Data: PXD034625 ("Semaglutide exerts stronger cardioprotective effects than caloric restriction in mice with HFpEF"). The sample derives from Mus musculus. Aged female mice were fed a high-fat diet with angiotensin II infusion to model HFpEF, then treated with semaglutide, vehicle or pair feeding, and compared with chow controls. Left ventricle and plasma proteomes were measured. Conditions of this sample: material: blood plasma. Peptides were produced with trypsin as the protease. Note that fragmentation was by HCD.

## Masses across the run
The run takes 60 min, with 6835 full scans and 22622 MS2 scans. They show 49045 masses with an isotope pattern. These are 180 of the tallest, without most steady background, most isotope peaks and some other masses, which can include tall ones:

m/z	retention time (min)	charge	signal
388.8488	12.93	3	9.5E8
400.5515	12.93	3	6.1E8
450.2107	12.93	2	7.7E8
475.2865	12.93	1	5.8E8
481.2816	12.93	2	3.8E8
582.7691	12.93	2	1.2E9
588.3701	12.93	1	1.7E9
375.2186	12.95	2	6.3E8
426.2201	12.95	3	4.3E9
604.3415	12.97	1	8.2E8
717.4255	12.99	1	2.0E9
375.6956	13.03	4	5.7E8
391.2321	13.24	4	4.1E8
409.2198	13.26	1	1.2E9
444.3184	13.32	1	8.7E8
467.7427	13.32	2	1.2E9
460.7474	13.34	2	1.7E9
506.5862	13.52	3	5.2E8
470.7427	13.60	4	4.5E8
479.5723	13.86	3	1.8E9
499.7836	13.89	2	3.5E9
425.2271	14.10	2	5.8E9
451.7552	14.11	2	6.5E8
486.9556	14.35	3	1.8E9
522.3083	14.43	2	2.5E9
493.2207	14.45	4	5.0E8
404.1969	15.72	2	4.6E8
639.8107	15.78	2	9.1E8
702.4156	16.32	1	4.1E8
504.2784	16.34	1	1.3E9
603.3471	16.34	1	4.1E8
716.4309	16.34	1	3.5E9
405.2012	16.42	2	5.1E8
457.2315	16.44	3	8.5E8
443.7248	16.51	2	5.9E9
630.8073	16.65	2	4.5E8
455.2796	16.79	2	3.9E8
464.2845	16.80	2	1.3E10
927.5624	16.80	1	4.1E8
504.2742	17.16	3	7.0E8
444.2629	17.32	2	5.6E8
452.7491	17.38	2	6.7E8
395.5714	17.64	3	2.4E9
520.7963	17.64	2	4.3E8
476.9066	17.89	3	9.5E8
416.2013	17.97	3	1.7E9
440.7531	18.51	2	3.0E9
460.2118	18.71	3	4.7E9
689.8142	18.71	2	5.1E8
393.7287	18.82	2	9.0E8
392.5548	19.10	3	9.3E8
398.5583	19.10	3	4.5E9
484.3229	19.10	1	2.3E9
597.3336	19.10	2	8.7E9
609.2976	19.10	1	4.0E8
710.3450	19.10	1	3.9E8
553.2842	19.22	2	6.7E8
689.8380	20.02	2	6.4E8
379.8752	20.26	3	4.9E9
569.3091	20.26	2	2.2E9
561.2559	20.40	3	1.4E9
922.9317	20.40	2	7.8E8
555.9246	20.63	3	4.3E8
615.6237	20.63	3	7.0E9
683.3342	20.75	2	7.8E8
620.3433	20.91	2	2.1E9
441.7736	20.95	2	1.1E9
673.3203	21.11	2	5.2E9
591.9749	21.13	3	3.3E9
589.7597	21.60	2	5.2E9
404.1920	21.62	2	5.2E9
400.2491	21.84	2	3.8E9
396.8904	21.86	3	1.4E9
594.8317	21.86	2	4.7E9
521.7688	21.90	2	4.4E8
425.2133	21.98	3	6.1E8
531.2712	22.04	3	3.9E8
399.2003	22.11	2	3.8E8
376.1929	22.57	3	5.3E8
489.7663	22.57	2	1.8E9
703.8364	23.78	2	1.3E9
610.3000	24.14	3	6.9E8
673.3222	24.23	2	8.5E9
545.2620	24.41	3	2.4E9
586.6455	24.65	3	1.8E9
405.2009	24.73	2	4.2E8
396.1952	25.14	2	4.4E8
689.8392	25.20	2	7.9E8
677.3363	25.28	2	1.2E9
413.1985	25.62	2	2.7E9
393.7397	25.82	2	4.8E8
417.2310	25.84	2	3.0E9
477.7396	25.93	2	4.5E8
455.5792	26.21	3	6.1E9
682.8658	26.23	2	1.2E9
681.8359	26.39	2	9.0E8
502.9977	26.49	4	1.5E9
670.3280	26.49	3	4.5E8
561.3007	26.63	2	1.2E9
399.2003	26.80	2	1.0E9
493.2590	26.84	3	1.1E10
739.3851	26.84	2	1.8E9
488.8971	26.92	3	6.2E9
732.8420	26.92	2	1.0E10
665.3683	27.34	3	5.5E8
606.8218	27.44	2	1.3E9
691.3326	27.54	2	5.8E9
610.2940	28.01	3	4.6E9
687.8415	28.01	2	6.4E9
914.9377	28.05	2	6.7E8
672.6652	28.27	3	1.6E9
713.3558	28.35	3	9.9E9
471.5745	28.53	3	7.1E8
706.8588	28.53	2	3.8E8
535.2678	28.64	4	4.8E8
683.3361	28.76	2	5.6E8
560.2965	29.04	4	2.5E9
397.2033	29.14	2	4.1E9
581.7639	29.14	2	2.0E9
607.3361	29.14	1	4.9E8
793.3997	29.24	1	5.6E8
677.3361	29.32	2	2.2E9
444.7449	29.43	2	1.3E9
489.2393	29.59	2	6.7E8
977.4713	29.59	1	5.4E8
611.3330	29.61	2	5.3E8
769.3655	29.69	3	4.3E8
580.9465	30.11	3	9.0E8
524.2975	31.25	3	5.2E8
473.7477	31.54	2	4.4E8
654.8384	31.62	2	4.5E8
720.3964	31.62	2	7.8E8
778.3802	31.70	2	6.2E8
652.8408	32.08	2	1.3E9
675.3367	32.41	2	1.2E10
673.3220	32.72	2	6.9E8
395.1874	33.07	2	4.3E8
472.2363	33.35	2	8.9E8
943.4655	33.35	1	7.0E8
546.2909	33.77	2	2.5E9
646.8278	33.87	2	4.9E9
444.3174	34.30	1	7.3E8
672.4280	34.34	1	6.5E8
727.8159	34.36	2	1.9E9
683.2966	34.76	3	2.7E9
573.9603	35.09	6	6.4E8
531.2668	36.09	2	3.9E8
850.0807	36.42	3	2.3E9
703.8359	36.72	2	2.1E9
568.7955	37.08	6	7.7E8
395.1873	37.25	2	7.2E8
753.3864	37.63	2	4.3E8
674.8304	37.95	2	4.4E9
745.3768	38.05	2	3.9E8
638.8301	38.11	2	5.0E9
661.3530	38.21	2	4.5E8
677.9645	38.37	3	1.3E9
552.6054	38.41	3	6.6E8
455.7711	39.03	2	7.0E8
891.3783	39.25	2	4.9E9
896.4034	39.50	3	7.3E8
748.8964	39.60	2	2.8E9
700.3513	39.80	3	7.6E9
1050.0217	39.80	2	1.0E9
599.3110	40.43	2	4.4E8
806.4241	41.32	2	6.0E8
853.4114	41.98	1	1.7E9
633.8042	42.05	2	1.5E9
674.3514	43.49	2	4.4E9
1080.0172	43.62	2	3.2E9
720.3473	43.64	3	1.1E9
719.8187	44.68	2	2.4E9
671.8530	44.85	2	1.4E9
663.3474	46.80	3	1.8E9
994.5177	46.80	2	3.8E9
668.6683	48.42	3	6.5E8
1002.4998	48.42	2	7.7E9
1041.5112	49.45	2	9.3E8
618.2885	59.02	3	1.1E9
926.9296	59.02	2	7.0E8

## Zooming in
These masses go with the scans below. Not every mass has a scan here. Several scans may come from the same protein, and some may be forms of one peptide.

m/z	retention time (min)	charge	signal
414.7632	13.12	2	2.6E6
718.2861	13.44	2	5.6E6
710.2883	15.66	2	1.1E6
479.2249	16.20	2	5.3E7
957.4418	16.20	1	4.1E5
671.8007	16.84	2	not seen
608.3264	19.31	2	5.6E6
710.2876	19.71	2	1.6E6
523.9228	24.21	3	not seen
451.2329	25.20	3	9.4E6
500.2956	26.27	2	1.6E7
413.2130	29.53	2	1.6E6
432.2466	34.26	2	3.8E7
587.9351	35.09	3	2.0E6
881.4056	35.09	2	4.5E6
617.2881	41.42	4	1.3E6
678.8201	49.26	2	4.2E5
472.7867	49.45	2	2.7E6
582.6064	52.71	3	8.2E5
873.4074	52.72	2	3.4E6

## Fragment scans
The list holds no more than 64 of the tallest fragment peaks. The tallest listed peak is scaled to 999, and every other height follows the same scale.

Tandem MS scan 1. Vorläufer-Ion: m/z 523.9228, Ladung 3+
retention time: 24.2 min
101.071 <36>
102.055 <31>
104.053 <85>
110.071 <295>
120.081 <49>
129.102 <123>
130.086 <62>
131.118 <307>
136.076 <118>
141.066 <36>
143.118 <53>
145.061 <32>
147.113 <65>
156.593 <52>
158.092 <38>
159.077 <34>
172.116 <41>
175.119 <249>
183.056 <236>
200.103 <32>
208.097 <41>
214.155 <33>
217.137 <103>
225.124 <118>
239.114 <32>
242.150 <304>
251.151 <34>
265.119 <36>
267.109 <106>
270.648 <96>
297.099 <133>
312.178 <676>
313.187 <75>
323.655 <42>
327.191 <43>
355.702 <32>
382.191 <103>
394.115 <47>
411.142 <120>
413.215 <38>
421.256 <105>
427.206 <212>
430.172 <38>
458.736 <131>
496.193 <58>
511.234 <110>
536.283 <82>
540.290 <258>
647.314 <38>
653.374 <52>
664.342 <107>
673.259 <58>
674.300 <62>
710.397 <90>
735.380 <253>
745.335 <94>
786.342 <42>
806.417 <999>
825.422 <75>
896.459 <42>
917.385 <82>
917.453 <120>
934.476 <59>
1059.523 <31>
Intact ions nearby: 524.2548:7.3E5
Candidates:
* MLHEYAN[Deamidated]GLLDHR | 99%
Fragment annotation: {"imm(E)": 102.055, "imm(M)": 104.053, "imm(H)": 110.071, "imm(Y)": 136.076, "y2(2+)": 156.593, "y1-NH3": 158.092, "y1": 175.119, "a2": 217.137, "HE-CO internal": 239.114, "LH internal": 251.151, "HE internal": 267.109, "y4(2+)": 270.648, "y2": 312.178, "y5(2+)": 327.191, "y6(2+)": 355.702, "b3": 382.191, "y7(2+)": 413.215, "y3": 427.206, "HEY internal": 430.172, "b4": 511.234, "y4": 540.290, "y5": 653.374, "b5": 674.300, "y6": 710.397, "b6": 745.335, "y7": 825.422, "y8": 896.459, "b8": 917.385, "y9": 1059.523}

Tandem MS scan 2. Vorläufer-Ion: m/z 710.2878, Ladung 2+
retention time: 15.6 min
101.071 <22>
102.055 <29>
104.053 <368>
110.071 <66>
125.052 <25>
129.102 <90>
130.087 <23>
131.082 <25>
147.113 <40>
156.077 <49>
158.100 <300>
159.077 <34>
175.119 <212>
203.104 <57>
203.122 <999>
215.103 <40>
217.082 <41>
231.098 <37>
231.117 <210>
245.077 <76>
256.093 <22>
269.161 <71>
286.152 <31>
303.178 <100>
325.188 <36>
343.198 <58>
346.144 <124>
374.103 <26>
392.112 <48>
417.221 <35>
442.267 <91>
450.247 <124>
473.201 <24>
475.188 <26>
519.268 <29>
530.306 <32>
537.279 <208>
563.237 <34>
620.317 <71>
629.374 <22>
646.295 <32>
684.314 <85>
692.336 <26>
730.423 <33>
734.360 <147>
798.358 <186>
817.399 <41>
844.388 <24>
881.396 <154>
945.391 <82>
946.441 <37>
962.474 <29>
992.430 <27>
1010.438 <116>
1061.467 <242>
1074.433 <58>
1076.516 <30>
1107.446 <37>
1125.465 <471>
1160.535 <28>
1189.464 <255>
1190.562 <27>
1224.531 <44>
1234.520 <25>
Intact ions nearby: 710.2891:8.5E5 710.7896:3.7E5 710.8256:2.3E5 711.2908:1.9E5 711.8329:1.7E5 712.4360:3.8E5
Candidates:
* MVDEM[Oxidation]NM[Oxidation]SFQR | 99%
Fragment annotation: {"imm(Q)": 101.071, "imm(E)": 102.055, "imm(M)": 104.053, "y1": 175.119, "a2": 203.122, "VD internal": 215.103, "DE-CO internal": 217.082, "b2": 231.117, "DE internal": 245.077, "y2-NH3": 286.152, "y2": 303.178, "b3": 346.144, "DEM[Oxidation]-H2O internal": 374.103, "DEM[Oxidation] internal": 392.112, "y3": 450.247, "y7(2+)": 473.201, "b4": 475.188, "y4-H2O": 519.268, "y4": 537.279, "y5-CH4SO": 620.317, "y5": 684.314, "y6-CH4SO": 734.360, "y6": 798.358, "y7-CH4SO": 881.396, "y7": 945.391, "y8-CH4SO": 1010.438, "y8": 1074.433, "y9-CH4SO": 1125.465, "y9": 1189.464, "y10-CH4SO": 1224.531}

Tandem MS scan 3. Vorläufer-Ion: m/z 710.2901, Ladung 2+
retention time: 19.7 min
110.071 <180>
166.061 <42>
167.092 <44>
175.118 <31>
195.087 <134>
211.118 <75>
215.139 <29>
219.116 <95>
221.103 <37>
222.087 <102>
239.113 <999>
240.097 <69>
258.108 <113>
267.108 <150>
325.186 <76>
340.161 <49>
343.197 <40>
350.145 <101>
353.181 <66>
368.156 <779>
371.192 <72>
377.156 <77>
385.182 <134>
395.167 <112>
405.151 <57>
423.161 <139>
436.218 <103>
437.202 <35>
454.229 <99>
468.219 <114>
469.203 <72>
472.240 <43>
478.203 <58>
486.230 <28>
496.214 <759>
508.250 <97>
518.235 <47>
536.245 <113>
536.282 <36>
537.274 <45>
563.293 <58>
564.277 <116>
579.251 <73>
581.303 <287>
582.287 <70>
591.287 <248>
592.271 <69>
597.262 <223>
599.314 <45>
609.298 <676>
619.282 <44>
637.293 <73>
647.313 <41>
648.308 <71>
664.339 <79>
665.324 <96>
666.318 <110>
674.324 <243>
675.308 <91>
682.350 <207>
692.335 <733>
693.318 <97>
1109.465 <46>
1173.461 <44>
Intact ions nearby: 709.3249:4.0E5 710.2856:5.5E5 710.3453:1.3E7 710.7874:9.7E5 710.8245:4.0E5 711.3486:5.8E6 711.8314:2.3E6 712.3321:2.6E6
Candidates:
* M[Oxidation]VDEM[Oxidation]NMSFQR | 50%
* M[Oxidation]VDEMNM[Oxidation]SFQR | 25%
* MVDEM[Oxidation]NM[Oxidation]SFQR | 15%
Fragment annotation for the first candidate: {"y1": 175.118, "a2": 219.116, "y4": 537.274, "y9-CH4SO": 1109.465, "y9": 1173.461}

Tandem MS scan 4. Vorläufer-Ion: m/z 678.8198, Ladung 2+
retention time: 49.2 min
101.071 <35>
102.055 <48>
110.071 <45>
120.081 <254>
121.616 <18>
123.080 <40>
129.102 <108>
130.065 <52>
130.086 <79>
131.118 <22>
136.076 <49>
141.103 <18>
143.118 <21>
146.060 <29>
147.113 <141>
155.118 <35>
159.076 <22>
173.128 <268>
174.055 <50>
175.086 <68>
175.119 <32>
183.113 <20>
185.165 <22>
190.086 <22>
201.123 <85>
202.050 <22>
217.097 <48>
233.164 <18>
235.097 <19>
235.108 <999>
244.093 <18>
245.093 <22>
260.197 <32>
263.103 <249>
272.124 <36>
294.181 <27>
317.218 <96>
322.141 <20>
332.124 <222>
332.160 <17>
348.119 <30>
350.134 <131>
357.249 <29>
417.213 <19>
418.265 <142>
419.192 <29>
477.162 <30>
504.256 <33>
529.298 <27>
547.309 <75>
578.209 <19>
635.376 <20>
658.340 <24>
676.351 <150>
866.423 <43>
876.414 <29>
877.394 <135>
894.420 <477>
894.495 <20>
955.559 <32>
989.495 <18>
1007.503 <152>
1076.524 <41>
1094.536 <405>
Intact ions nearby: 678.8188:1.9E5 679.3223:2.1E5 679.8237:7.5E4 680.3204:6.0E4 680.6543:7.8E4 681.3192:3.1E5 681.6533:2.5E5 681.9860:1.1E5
Candidates:
* DFSIW[Dioxidation]EETGLK | 90%
Fragment annotation: {"imm(E)": 102.055, "imm(F)": 120.081, "y1-H2O": 129.102, "y1-NH3": 130.086, "y1": 147.113, "TG internal": 159.076, "SI-CO internal": 173.128, "SI-H2O internal": 183.113, "SI internal": 201.123, "a2": 235.108, "b2-H2O": 245.093, "y2": 260.197, "b2": 263.103, "y3": 317.218, "a3": 322.141, "b3-H2O": 332.124, "IW[Dioxidation] internal": 332.160, "W[Dioxidation]E internal": 348.119, "b3": 350.134, "y4": 418.265, "SIW[Dioxidation] internal": 419.192, "W[Dioxidation]EE internal": 477.162, "y8(2+)": 504.256, "y5-H2O": 529.298, "y5": 547.309, "W[Dioxidation]EET internal": 578.209, "y6-H2O": 658.340, "y6": 676.351, "y7-H2O": 876.414, "y7-NH3": 877.394, "y7": 894.420, "y8-H2O": 989.495, "y8": 1007.503, "y9-H2O": 1076.524, "y9": 1094.536}

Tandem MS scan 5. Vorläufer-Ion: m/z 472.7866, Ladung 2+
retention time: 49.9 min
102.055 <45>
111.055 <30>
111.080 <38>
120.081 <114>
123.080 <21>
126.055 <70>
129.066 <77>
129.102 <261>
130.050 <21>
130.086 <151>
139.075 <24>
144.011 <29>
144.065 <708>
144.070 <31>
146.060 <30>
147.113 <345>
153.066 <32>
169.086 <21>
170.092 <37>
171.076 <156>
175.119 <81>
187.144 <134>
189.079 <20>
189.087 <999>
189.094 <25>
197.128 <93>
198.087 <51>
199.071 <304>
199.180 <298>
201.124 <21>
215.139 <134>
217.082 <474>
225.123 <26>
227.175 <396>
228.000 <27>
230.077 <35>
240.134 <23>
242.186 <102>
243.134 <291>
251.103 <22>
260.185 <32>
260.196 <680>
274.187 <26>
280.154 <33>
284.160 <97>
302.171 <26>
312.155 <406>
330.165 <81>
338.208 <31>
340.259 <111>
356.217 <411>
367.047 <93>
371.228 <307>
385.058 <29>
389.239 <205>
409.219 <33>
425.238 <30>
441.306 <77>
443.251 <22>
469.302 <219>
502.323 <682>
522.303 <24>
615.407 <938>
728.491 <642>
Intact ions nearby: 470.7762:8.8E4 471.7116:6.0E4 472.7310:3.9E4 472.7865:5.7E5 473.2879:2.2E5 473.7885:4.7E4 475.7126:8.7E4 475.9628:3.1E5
Candidates:
* TIDLLEIK | 99%
Fragment annotation: {"imm(E)": 102.055, "y1-H2O": 129.102, "y1-NH3": 130.086, "y1": 147.113, "a2": 187.144, "b2-H2O": 197.128, "b2": 215.139, "y2-H2O": 242.186, "y2": 260.196, "a3": 302.171, "b3-H2O": 312.155, "b3": 330.165, "LLE-H2O internal": 338.208, "LLE internal": 356.217, "y3-H2O": 371.228, "y3": 389.239, "b4-H2O": 425.238, "b4": 443.251, "LLEI internal": 469.302, "y4": 502.323, "y5": 615.407}

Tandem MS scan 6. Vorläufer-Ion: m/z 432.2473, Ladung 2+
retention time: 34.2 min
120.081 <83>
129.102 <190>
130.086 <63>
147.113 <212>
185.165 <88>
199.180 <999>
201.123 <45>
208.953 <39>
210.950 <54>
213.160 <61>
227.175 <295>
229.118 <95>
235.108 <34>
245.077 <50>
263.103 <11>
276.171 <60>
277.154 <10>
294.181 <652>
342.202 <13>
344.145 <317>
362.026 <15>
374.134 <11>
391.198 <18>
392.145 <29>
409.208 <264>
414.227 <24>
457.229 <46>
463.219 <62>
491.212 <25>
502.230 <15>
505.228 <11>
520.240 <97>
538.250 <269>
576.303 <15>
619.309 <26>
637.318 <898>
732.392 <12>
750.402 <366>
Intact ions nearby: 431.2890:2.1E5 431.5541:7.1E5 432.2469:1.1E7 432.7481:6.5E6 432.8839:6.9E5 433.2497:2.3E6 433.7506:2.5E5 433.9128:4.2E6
Candidates:
* LLVEDFK | 99%
Fragment annotation: {"imm(F)": 120.081, "y1-H2O": 129.102, "y1-NH3": 130.086, "y1": 147.113, "LV-CO internal": 185.165, "a2": 199.180, "VE-CO internal": 201.123, "LV internal": 213.160, "b2": 227.175, "VE internal": 229.118, "DF-CO internal": 235.108, "ED internal": 245.077, "DF internal": 263.103, "y2-H2O": 276.171, "y2-NH3": 277.154, "y2": 294.181, "LVE internal": 342.202, "VED internal": 344.145, "EDF-H2O internal": 374.134, "y3-H2O": 391.198, "EDF internal": 392.145, "y3": 409.208, "LVED internal": 457.229, "VEDF internal": 491.212, "y4-H2O": 520.240, "y4": 538.250, "y5-H2O": 619.309, "y5": 637.318, "y6-H2O": 732.392, "y6": 750.402}

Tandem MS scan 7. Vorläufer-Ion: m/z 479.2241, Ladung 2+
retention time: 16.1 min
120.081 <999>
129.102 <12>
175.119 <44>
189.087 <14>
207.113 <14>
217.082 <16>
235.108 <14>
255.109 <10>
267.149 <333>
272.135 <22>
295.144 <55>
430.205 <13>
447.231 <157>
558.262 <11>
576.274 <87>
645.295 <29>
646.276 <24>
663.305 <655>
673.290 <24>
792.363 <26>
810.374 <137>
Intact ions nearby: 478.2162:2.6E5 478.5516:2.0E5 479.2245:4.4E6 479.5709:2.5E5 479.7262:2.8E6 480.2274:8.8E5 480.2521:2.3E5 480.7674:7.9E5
Candidates:
* FFSEGTNR | 99%
Fragment annotation: {"imm(F)": 120.081, "y1": 175.119, "SE-CO internal": 189.087, "FS-CO internal": 207.113, "SE internal": 217.082, "FS internal": 235.108, "a2": 267.149, "y2-NH3": 272.135, "b2": 295.144, "y4-NH3": 430.205, "y4": 447.231, "y5-H2O": 558.262, "y5": 576.274, "y6-H2O": 645.295, "y6-NH3": 646.276, "y6": 663.305, "y7-H2O": 792.363, "y7": 810.374}

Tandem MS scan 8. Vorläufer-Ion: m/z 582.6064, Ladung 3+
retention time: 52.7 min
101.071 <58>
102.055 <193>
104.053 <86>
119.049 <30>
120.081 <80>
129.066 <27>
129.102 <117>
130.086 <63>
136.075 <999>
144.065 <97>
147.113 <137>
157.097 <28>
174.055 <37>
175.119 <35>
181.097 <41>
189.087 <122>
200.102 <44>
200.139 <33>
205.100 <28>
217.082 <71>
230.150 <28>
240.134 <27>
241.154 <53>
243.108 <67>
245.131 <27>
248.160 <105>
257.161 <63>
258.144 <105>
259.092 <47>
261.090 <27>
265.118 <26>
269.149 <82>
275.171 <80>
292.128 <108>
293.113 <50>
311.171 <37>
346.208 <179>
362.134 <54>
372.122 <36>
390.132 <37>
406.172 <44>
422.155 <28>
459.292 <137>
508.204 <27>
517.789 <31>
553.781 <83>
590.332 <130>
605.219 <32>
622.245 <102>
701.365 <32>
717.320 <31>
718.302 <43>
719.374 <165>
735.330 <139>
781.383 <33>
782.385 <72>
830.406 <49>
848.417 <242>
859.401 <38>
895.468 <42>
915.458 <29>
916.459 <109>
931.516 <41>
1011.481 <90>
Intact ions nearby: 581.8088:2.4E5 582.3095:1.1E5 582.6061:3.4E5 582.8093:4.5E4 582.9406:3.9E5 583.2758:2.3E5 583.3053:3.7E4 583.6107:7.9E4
Candidates:
* DTYQNLYEEMLAQK | 99%
Fragment annotation: {"imm(Q)": 101.071, "imm(E)": 102.055, "imm(M)": 104.053, "y1-H2O": 129.102, "y1-NH3": 130.086, "imm(Y)": 136.075, "y1": 147.113, "a2": 189.087, "AQ internal": 200.102, "b2": 217.082, "y4(2+)": 230.150, "QN internal": 243.108, "ML internal": 245.131, "y2-H2O": 257.161, "y2-NH3": 258.144, "EE internal": 259.092, "EM internal": 261.090, "TY internal": 265.118, "y2": 275.171, "YQ internal": 292.128, "YE internal": 293.113, "y3": 346.208, "b3-H2O": 362.134, "EEM-H2O internal": 372.122, "EEM internal": 390.132, "YQN internal": 406.172, "YEE internal": 422.155, "y4": 459.292, "b4": 508.204, "y9-H2O(2+)": 553.781, "y5": 590.332, "b5-NH3": 605.219, "b5": 622.245, "y6-H2O": 701.365, "b6-H2O": 717.320, "b6-NH3": 718.302, "y6": 719.374, "b6": 735.330, "y7-H2O": 830.406, "y7": 848.417, "y8": 1011.481}

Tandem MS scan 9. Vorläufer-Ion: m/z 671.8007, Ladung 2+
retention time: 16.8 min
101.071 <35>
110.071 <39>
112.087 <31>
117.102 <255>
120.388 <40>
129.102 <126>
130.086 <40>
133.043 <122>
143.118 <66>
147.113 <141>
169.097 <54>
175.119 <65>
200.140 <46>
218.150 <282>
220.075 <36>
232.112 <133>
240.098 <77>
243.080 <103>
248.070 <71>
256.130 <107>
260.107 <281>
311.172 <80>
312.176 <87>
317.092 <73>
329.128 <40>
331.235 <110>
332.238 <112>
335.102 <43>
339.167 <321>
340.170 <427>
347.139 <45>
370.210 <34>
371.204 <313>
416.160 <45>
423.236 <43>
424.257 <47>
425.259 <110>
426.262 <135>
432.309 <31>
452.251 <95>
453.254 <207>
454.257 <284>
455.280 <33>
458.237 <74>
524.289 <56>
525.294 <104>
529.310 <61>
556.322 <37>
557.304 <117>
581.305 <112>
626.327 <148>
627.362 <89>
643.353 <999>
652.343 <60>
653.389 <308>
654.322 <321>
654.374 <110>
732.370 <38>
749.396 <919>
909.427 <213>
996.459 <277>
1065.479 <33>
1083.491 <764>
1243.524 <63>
Candidates:
* VC[Carbamidomethyl]SSC[Carbamidomethyl]PAGTFTR | 99%
Fragment annotation: {"imm(R-NH3)": 112.087, "imm(C(cam))": 133.043, "y1": 175.119, "a2": 232.112, "b2": 260.107, "C[Carbamidomethyl]SS-H2O internal": 317.092, "b3-H2O": 329.128, "C[Carbamidomethyl]SS internal": 335.102, "b3": 347.139, "b4-H2O": 416.160, "y3": 423.236, "y4": 524.289, "y5": 581.305, "y6": 652.343, "y7-NH3": 732.370, "y7": 749.396, "y8": 909.427, "y9": 996.459, "y10-H2O": 1065.479, "y10": 1083.491, "y11": 1243.524}

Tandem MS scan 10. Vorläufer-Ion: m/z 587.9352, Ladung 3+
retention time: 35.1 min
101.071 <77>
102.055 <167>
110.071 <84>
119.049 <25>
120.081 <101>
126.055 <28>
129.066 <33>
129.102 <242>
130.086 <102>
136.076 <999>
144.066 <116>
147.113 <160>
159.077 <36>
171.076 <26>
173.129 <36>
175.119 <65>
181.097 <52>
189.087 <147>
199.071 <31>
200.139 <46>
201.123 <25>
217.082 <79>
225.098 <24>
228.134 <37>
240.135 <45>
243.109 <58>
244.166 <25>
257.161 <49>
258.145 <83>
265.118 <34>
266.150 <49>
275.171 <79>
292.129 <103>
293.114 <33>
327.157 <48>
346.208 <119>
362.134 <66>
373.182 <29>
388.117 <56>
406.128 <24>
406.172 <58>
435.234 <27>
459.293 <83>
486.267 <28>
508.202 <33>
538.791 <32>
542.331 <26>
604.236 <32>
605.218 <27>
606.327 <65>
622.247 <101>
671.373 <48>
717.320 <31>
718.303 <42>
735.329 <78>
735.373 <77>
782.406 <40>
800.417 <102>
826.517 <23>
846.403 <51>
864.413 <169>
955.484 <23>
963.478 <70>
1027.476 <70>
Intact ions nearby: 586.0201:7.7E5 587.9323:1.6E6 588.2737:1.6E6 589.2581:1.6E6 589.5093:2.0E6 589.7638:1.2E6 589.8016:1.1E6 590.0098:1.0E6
Compared with scan 8, the neutral mass is about 15.99 Da heavier. Shared peaks include that scan's b2, b4, b5, b6, y1, y2, y3 and y4. Moved by the same mass: scan 8's y5 to 606.327, y6 to 735.373, y7 to 864.413, y8 to 1027.476.
Candidates:
* DTYQNLYEEM[Oxidation]LAQK | 90%
Fragment annotation: {"imm(Q)": 101.071, "imm(E)": 102.055, "y1-H2O": 129.102, "y1-NH3": 130.086, "imm(Y)": 136.076, "y1": 147.113, "a2": 189.087, "b2-H2O": 199.071, "NL-CO internal": 200.139, "b2": 217.082, "NL internal": 228.134, "QN internal": 243.109, "y2-H2O": 257.161, "y2-NH3": 258.145, "TY internal": 265.118, "y2": 275.171, "YQ internal": 292.129, "YE internal": 293.114, "y3": 346.208, "b3-H2O": 362.134, "EEM[Oxidation]-H2O internal": 388.117, "EEM[Oxidation] internal": 406.128, "YQN internal": 406.172, "y4": 459.293, "b4": 508.202, "y5-CH4SO": 542.331, "b5-H2O": 604.236, "b5-NH3": 605.218, "y5": 606.327, "b5": 622.247, "y6-CH4SO": 671.373, "b6-H2O": 717.320, "b6-NH3": 718.303, "b6": 735.329, "y6": 735.373, "y7-CH4SO": 800.417, "y7-H2O": 846.403, "y7": 864.413, "y8-CH4SO": 963.478, "y8": 1027.476}

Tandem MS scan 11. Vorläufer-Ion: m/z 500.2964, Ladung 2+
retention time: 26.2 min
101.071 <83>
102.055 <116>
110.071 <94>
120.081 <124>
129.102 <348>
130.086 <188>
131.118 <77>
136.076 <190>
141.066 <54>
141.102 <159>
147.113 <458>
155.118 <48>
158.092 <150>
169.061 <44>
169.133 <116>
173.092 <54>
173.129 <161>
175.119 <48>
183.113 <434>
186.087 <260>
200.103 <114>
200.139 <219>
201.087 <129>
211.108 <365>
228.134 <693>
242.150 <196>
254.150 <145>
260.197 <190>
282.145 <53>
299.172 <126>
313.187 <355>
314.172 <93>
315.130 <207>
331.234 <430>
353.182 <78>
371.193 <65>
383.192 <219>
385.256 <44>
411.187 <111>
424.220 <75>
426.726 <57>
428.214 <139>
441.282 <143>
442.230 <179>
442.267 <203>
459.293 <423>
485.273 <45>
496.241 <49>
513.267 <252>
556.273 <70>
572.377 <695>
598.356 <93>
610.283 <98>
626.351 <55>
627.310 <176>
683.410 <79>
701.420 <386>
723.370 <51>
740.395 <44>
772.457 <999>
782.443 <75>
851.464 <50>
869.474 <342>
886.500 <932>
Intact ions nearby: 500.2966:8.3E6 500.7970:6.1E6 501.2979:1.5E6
Candidates:
* INAEIQALK | 99%
Fragment annotation: {"imm(Q)": 101.071, "imm(E)": 102.055, "y1-H2O": 129.102, "y1-NH3": 130.086, "y1": 147.113, "NA-CO internal": 158.092, "AE-CO internal": 173.092, "NA internal": 186.087, "QA internal": 200.103, "a2": 200.139, "AE internal": 201.087, "b2-NH3": 211.108, "b2": 228.134, "IQ internal": 242.150, "y2": 260.197, "b3-NH3": 282.145, "b3": 299.172, "IQA internal": 313.187, "AEI internal": 314.172, "NAE internal": 315.130, "y3": 331.234, "EIQ-H2O internal": 353.182, "EIQ internal": 371.193, "b4-NH3": 411.187, "b4": 428.214, "y4-H2O": 441.282, "AEIQ internal": 442.230, "y4-NH3": 442.267, "y4": 459.293, "y5": 572.377, "y6-H2O": 683.410, "y6": 701.420, "b7-NH3": 723.370, "b7": 740.395, "y7": 772.457, "y8-NH3": 869.474, "y8": 886.500}

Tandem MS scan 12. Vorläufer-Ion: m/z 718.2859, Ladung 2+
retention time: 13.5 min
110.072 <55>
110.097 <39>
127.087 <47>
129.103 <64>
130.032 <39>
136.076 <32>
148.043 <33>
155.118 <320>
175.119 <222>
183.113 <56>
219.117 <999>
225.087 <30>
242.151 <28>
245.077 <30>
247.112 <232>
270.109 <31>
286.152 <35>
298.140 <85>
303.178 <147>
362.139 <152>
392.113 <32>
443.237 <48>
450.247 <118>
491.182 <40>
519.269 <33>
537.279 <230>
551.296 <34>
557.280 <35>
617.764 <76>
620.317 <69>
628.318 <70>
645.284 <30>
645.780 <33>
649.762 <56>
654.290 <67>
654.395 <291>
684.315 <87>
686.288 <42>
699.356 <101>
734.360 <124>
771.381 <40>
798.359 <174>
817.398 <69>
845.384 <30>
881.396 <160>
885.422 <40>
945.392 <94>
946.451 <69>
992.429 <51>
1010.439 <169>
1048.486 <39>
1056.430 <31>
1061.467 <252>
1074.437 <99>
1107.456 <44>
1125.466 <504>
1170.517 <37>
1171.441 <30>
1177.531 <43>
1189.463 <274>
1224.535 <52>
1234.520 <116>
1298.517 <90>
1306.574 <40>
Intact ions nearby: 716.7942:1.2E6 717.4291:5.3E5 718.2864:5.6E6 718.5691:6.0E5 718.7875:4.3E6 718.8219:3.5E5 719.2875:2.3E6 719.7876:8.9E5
Relative to scan 2, this peptide measures about 16.00 Da heavier. Shared peaks include scan 2's y1, y2, y3, y4, y7, y8 and y9. Moved by the same mass: that scan's b2 to 247.112, b3 to 362.139, b4 to 491.182.
Candidates:
* M[Oxidation]VDEM[Dioxidation]NMSFQR | 50%
* M[Oxidation]VDEMNM[Dioxidation]SFQR | 35%
Fragment annotation for the first candidate: {"y1": 175.119, "b2-CH4SO": 183.113, "a2": 219.117, "b2": 247.112, "y2-NH3": 286.152, "b3-CH4SO": 298.140, "y2": 303.178, "b3": 362.139, "y3": 450.247, "b4": 491.182, "y4-H2O": 519.269, "y4": 537.279, "precursor-CH4SO(2+)": 686.288, "y7": 945.392, "y8-H2O": 1056.430, "y8": 1074.437, "y9": 1189.463}

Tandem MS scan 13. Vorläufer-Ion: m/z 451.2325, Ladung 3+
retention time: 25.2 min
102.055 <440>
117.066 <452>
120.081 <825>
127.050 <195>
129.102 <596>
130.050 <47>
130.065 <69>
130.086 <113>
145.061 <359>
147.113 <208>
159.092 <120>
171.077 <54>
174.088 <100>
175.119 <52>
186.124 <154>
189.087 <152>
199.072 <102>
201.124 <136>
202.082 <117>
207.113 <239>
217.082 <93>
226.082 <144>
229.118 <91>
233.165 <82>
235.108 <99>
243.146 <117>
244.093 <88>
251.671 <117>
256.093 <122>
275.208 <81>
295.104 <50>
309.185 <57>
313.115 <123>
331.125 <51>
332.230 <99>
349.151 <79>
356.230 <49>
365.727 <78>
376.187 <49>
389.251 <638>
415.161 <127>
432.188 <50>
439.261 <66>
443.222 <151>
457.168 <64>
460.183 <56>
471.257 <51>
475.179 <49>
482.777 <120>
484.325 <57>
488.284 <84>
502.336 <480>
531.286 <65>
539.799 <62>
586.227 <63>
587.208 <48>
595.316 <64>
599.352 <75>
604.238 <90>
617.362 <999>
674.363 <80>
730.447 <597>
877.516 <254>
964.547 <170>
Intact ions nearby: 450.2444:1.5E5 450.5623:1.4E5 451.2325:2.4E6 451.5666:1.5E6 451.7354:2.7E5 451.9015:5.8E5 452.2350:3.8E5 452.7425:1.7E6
Candidates:
* GSENSFIDLGGKK | 99%
Fragment annotation: {"imm(E)": 102.055, "a2": 117.066, "imm(F)": 120.081, "b2-H2O": 127.050, "y1-H2O": 129.102, "y1-NH3": 130.086, "b2": 145.061, "y1": 147.113, "NS-CO internal": 174.088, "GK internal": 186.124, "SE-CO internal": 189.087, "SE-H2O internal": 199.072, "ID-CO internal": 201.124, "NS internal": 202.082, "SF-CO internal": 207.113, "SE internal": 217.082, "EN-H2O internal": 226.082, "ID internal": 229.118, "SF internal": 235.108, "GGK internal": 243.146, "EN internal": 244.093, "y5(2+)": 251.671, "b3-H2O": 256.093, "y2": 275.208, "y6(2+)": 309.185, "SEN-H2O internal": 313.115, "SEN internal": 331.125, "y3": 332.230, "NSF internal": 349.151, "LGGK internal": 356.230, "y7(2+)": 365.727, "FID internal": 376.187, "y4": 389.251, "y8(2+)": 439.261, "b5-H2O": 457.168, "b5": 475.179, "y9(2+)": 482.777, "y5": 502.336, "y10-NH3(2+)": 531.286, "y10(2+)": 539.799, "y11-H2O(2+)": 595.316, "y6-H2O": 599.352, "b6-H2O": 604.238, "y6": 617.362, "y7": 730.447, "y8": 877.516, "y9": 964.547}

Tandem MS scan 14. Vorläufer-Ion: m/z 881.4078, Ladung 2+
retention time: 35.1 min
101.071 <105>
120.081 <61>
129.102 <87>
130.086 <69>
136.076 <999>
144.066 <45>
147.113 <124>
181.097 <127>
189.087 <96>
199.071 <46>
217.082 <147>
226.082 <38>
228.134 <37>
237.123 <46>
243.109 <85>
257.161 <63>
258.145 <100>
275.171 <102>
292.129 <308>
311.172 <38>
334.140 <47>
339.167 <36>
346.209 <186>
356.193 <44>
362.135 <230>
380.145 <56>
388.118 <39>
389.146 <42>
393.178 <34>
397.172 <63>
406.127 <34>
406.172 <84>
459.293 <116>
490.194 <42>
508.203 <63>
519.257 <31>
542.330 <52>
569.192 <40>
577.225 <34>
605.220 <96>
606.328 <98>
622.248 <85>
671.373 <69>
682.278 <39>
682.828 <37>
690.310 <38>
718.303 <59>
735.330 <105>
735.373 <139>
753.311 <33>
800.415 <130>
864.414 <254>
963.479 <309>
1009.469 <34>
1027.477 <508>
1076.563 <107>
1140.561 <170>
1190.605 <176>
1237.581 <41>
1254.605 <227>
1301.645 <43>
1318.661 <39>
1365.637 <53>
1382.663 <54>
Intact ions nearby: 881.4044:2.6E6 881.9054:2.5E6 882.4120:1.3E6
Same neutral mass as scan 10, in a different charge state and at about the same time. Recurring here: scan 10's y1, y2, y3, y4, y5, y6, y7 and y8.
Candidates:
* DTYQNLYEEM[Oxidation]LAQK | 99%
Fragment annotation: {"imm(Q)": 101.071, "y1-H2O": 129.102, "y1-NH3": 130.086, "imm(Y)": 136.076, "y1": 147.113, "a2": 189.087, "b2-H2O": 199.071, "b2": 217.082, "NL internal": 228.134, "QN internal": 243.109, "y2-H2O": 257.161, "y2-NH3": 258.145, "y2": 275.171, "YQ internal": 292.129, "y3": 346.209, "QNL internal": 356.193, "b3-H2O": 362.135, "b3": 380.145, "EEM[Oxidation]-H2O internal": 388.118, "TYQ internal": 393.178, "EEM[Oxidation] internal": 406.127, "YQN internal": 406.172, "y4": 459.293, "b4-H2O": 490.194, "b4": 508.203, "YQNL internal": 519.257, "y5-CH4SO": 542.330, "YEEM[Oxidation] internal": 569.192, "b5-NH3": 605.220, "y5": 606.328, "b5": 622.248, "y6-CH4SO": 671.373, "y11-H2O(2+)": 682.828, "b6-NH3": 718.303, "b6": 735.330, "y6": 735.373, "y7-CH4SO": 800.415, "y7": 864.414, "y8-CH4SO": 963.479, "y8-H2O": 1009.469, "y8": 1027.477, "y9-CH4SO": 1076.563, "y9": 1140.561, "y10-CH4SO": 1190.605, "y10-NH3": 1237.581, "y10": 1254.605, "y11-CH4SO": 1318.661, "y11-NH3": 1365.637, "y11": 1382.663}

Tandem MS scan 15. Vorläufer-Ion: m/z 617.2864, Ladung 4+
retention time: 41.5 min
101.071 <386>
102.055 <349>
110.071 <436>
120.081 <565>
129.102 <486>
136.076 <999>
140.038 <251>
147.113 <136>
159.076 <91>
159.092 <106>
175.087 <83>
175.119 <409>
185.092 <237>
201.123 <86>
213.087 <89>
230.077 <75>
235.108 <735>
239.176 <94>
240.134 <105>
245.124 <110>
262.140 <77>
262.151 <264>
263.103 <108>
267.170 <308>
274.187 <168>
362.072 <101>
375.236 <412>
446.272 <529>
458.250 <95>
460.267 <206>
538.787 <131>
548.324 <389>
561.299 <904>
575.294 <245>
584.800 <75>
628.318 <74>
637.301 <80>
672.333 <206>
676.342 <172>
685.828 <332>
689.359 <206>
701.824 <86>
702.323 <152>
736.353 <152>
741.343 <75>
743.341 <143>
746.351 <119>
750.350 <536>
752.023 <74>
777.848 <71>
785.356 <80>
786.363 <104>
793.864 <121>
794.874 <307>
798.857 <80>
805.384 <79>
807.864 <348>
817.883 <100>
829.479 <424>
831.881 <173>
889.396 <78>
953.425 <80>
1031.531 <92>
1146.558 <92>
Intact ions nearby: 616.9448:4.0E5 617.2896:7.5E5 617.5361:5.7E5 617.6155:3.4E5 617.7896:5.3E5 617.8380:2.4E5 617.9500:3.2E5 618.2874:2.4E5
Candidates:
* DPGERFPLSFHSDEYQDALSR | 99%
Fragment annotation: {"imm(Q)": 101.071, "imm(E)": 102.055, "imm(H)": 110.071, "imm(F)": 120.081, "imm(Y)": 136.076, "y1": 175.119, "a2": 185.092, "LS internal": 201.123, "b2": 213.087, "SF internal": 235.108, "y2-NH3": 245.124, "y2": 262.151, "y3": 375.236, "y4": 446.272, "y5": 561.299, "y6-NH3": 672.333, "b12(2+)": 685.828, "y6": 689.359, "b6": 702.323, "b13(2+)": 743.341, "y19(3+)": 752.023, "y13(2+)": 777.848, "b14-H2O(2+)": 798.857, "b14(2+)": 807.864, "b15(2+)": 889.396, "b16(2+)": 953.425, "b10": 1146.558}

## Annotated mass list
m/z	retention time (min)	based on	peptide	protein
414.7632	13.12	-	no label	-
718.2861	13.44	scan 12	M[Oxidation]VDEM[Dioxidation]NMSFQR (site uncertain)	Apob
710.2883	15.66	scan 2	MVDEM[Oxidation]NM[Oxidation]SFQR	Apob
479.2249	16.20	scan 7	FFSEGTNR	Apob
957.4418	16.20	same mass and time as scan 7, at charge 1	FFSEGTNR	Apob
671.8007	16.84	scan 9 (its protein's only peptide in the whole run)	VC[Carbamidomethyl]SSC[Carbamidomethyl]PAGTFTR	Tnfrsf21 (rests on one peptide)
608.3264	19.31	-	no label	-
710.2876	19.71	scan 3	M[Oxidation]VDEM[Oxidation]NMSFQR (site uncertain)	Apob
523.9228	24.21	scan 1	MLHEYAN[Deamidated]GLLDHR	Apob
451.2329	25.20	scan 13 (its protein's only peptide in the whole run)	GSENSFIDLGGKK	Fgl1 (rests on one peptide)
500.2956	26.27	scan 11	INAEIQALK	Apob
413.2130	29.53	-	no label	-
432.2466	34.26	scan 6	LLVEDFK	Apob
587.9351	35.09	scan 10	DTYQNLYEEM[Oxidation]LAQK	Apob
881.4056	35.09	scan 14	DTYQNLYEEM[Oxidation]LAQK	Apob
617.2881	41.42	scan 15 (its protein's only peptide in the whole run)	DPGERFPLSFHSDEYQDALSR	Galns (rests on one peptide)
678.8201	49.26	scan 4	DFSIW[Dioxidation]EETGLK	Apob
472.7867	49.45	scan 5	TIDLLEIK	Apob
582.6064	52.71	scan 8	DTYQNLYEEMLAQK	Apob
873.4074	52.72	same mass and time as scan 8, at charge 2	DTYQNLYEEMLAQK	Apob

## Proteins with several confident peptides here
- Scans 1, 2, 3, 4, 5, 6, 7, 8, 10, 11, 12 and 14: 8 peptides of Apolipoprotein B-100 (Apob, E9Q414). These scans cover residues 298-305, 1203-1215, 2449-2457, 2467-2473, 2656-2663, 3143-3153, 4076-4086 and 4090-4103 of its 4505 residues.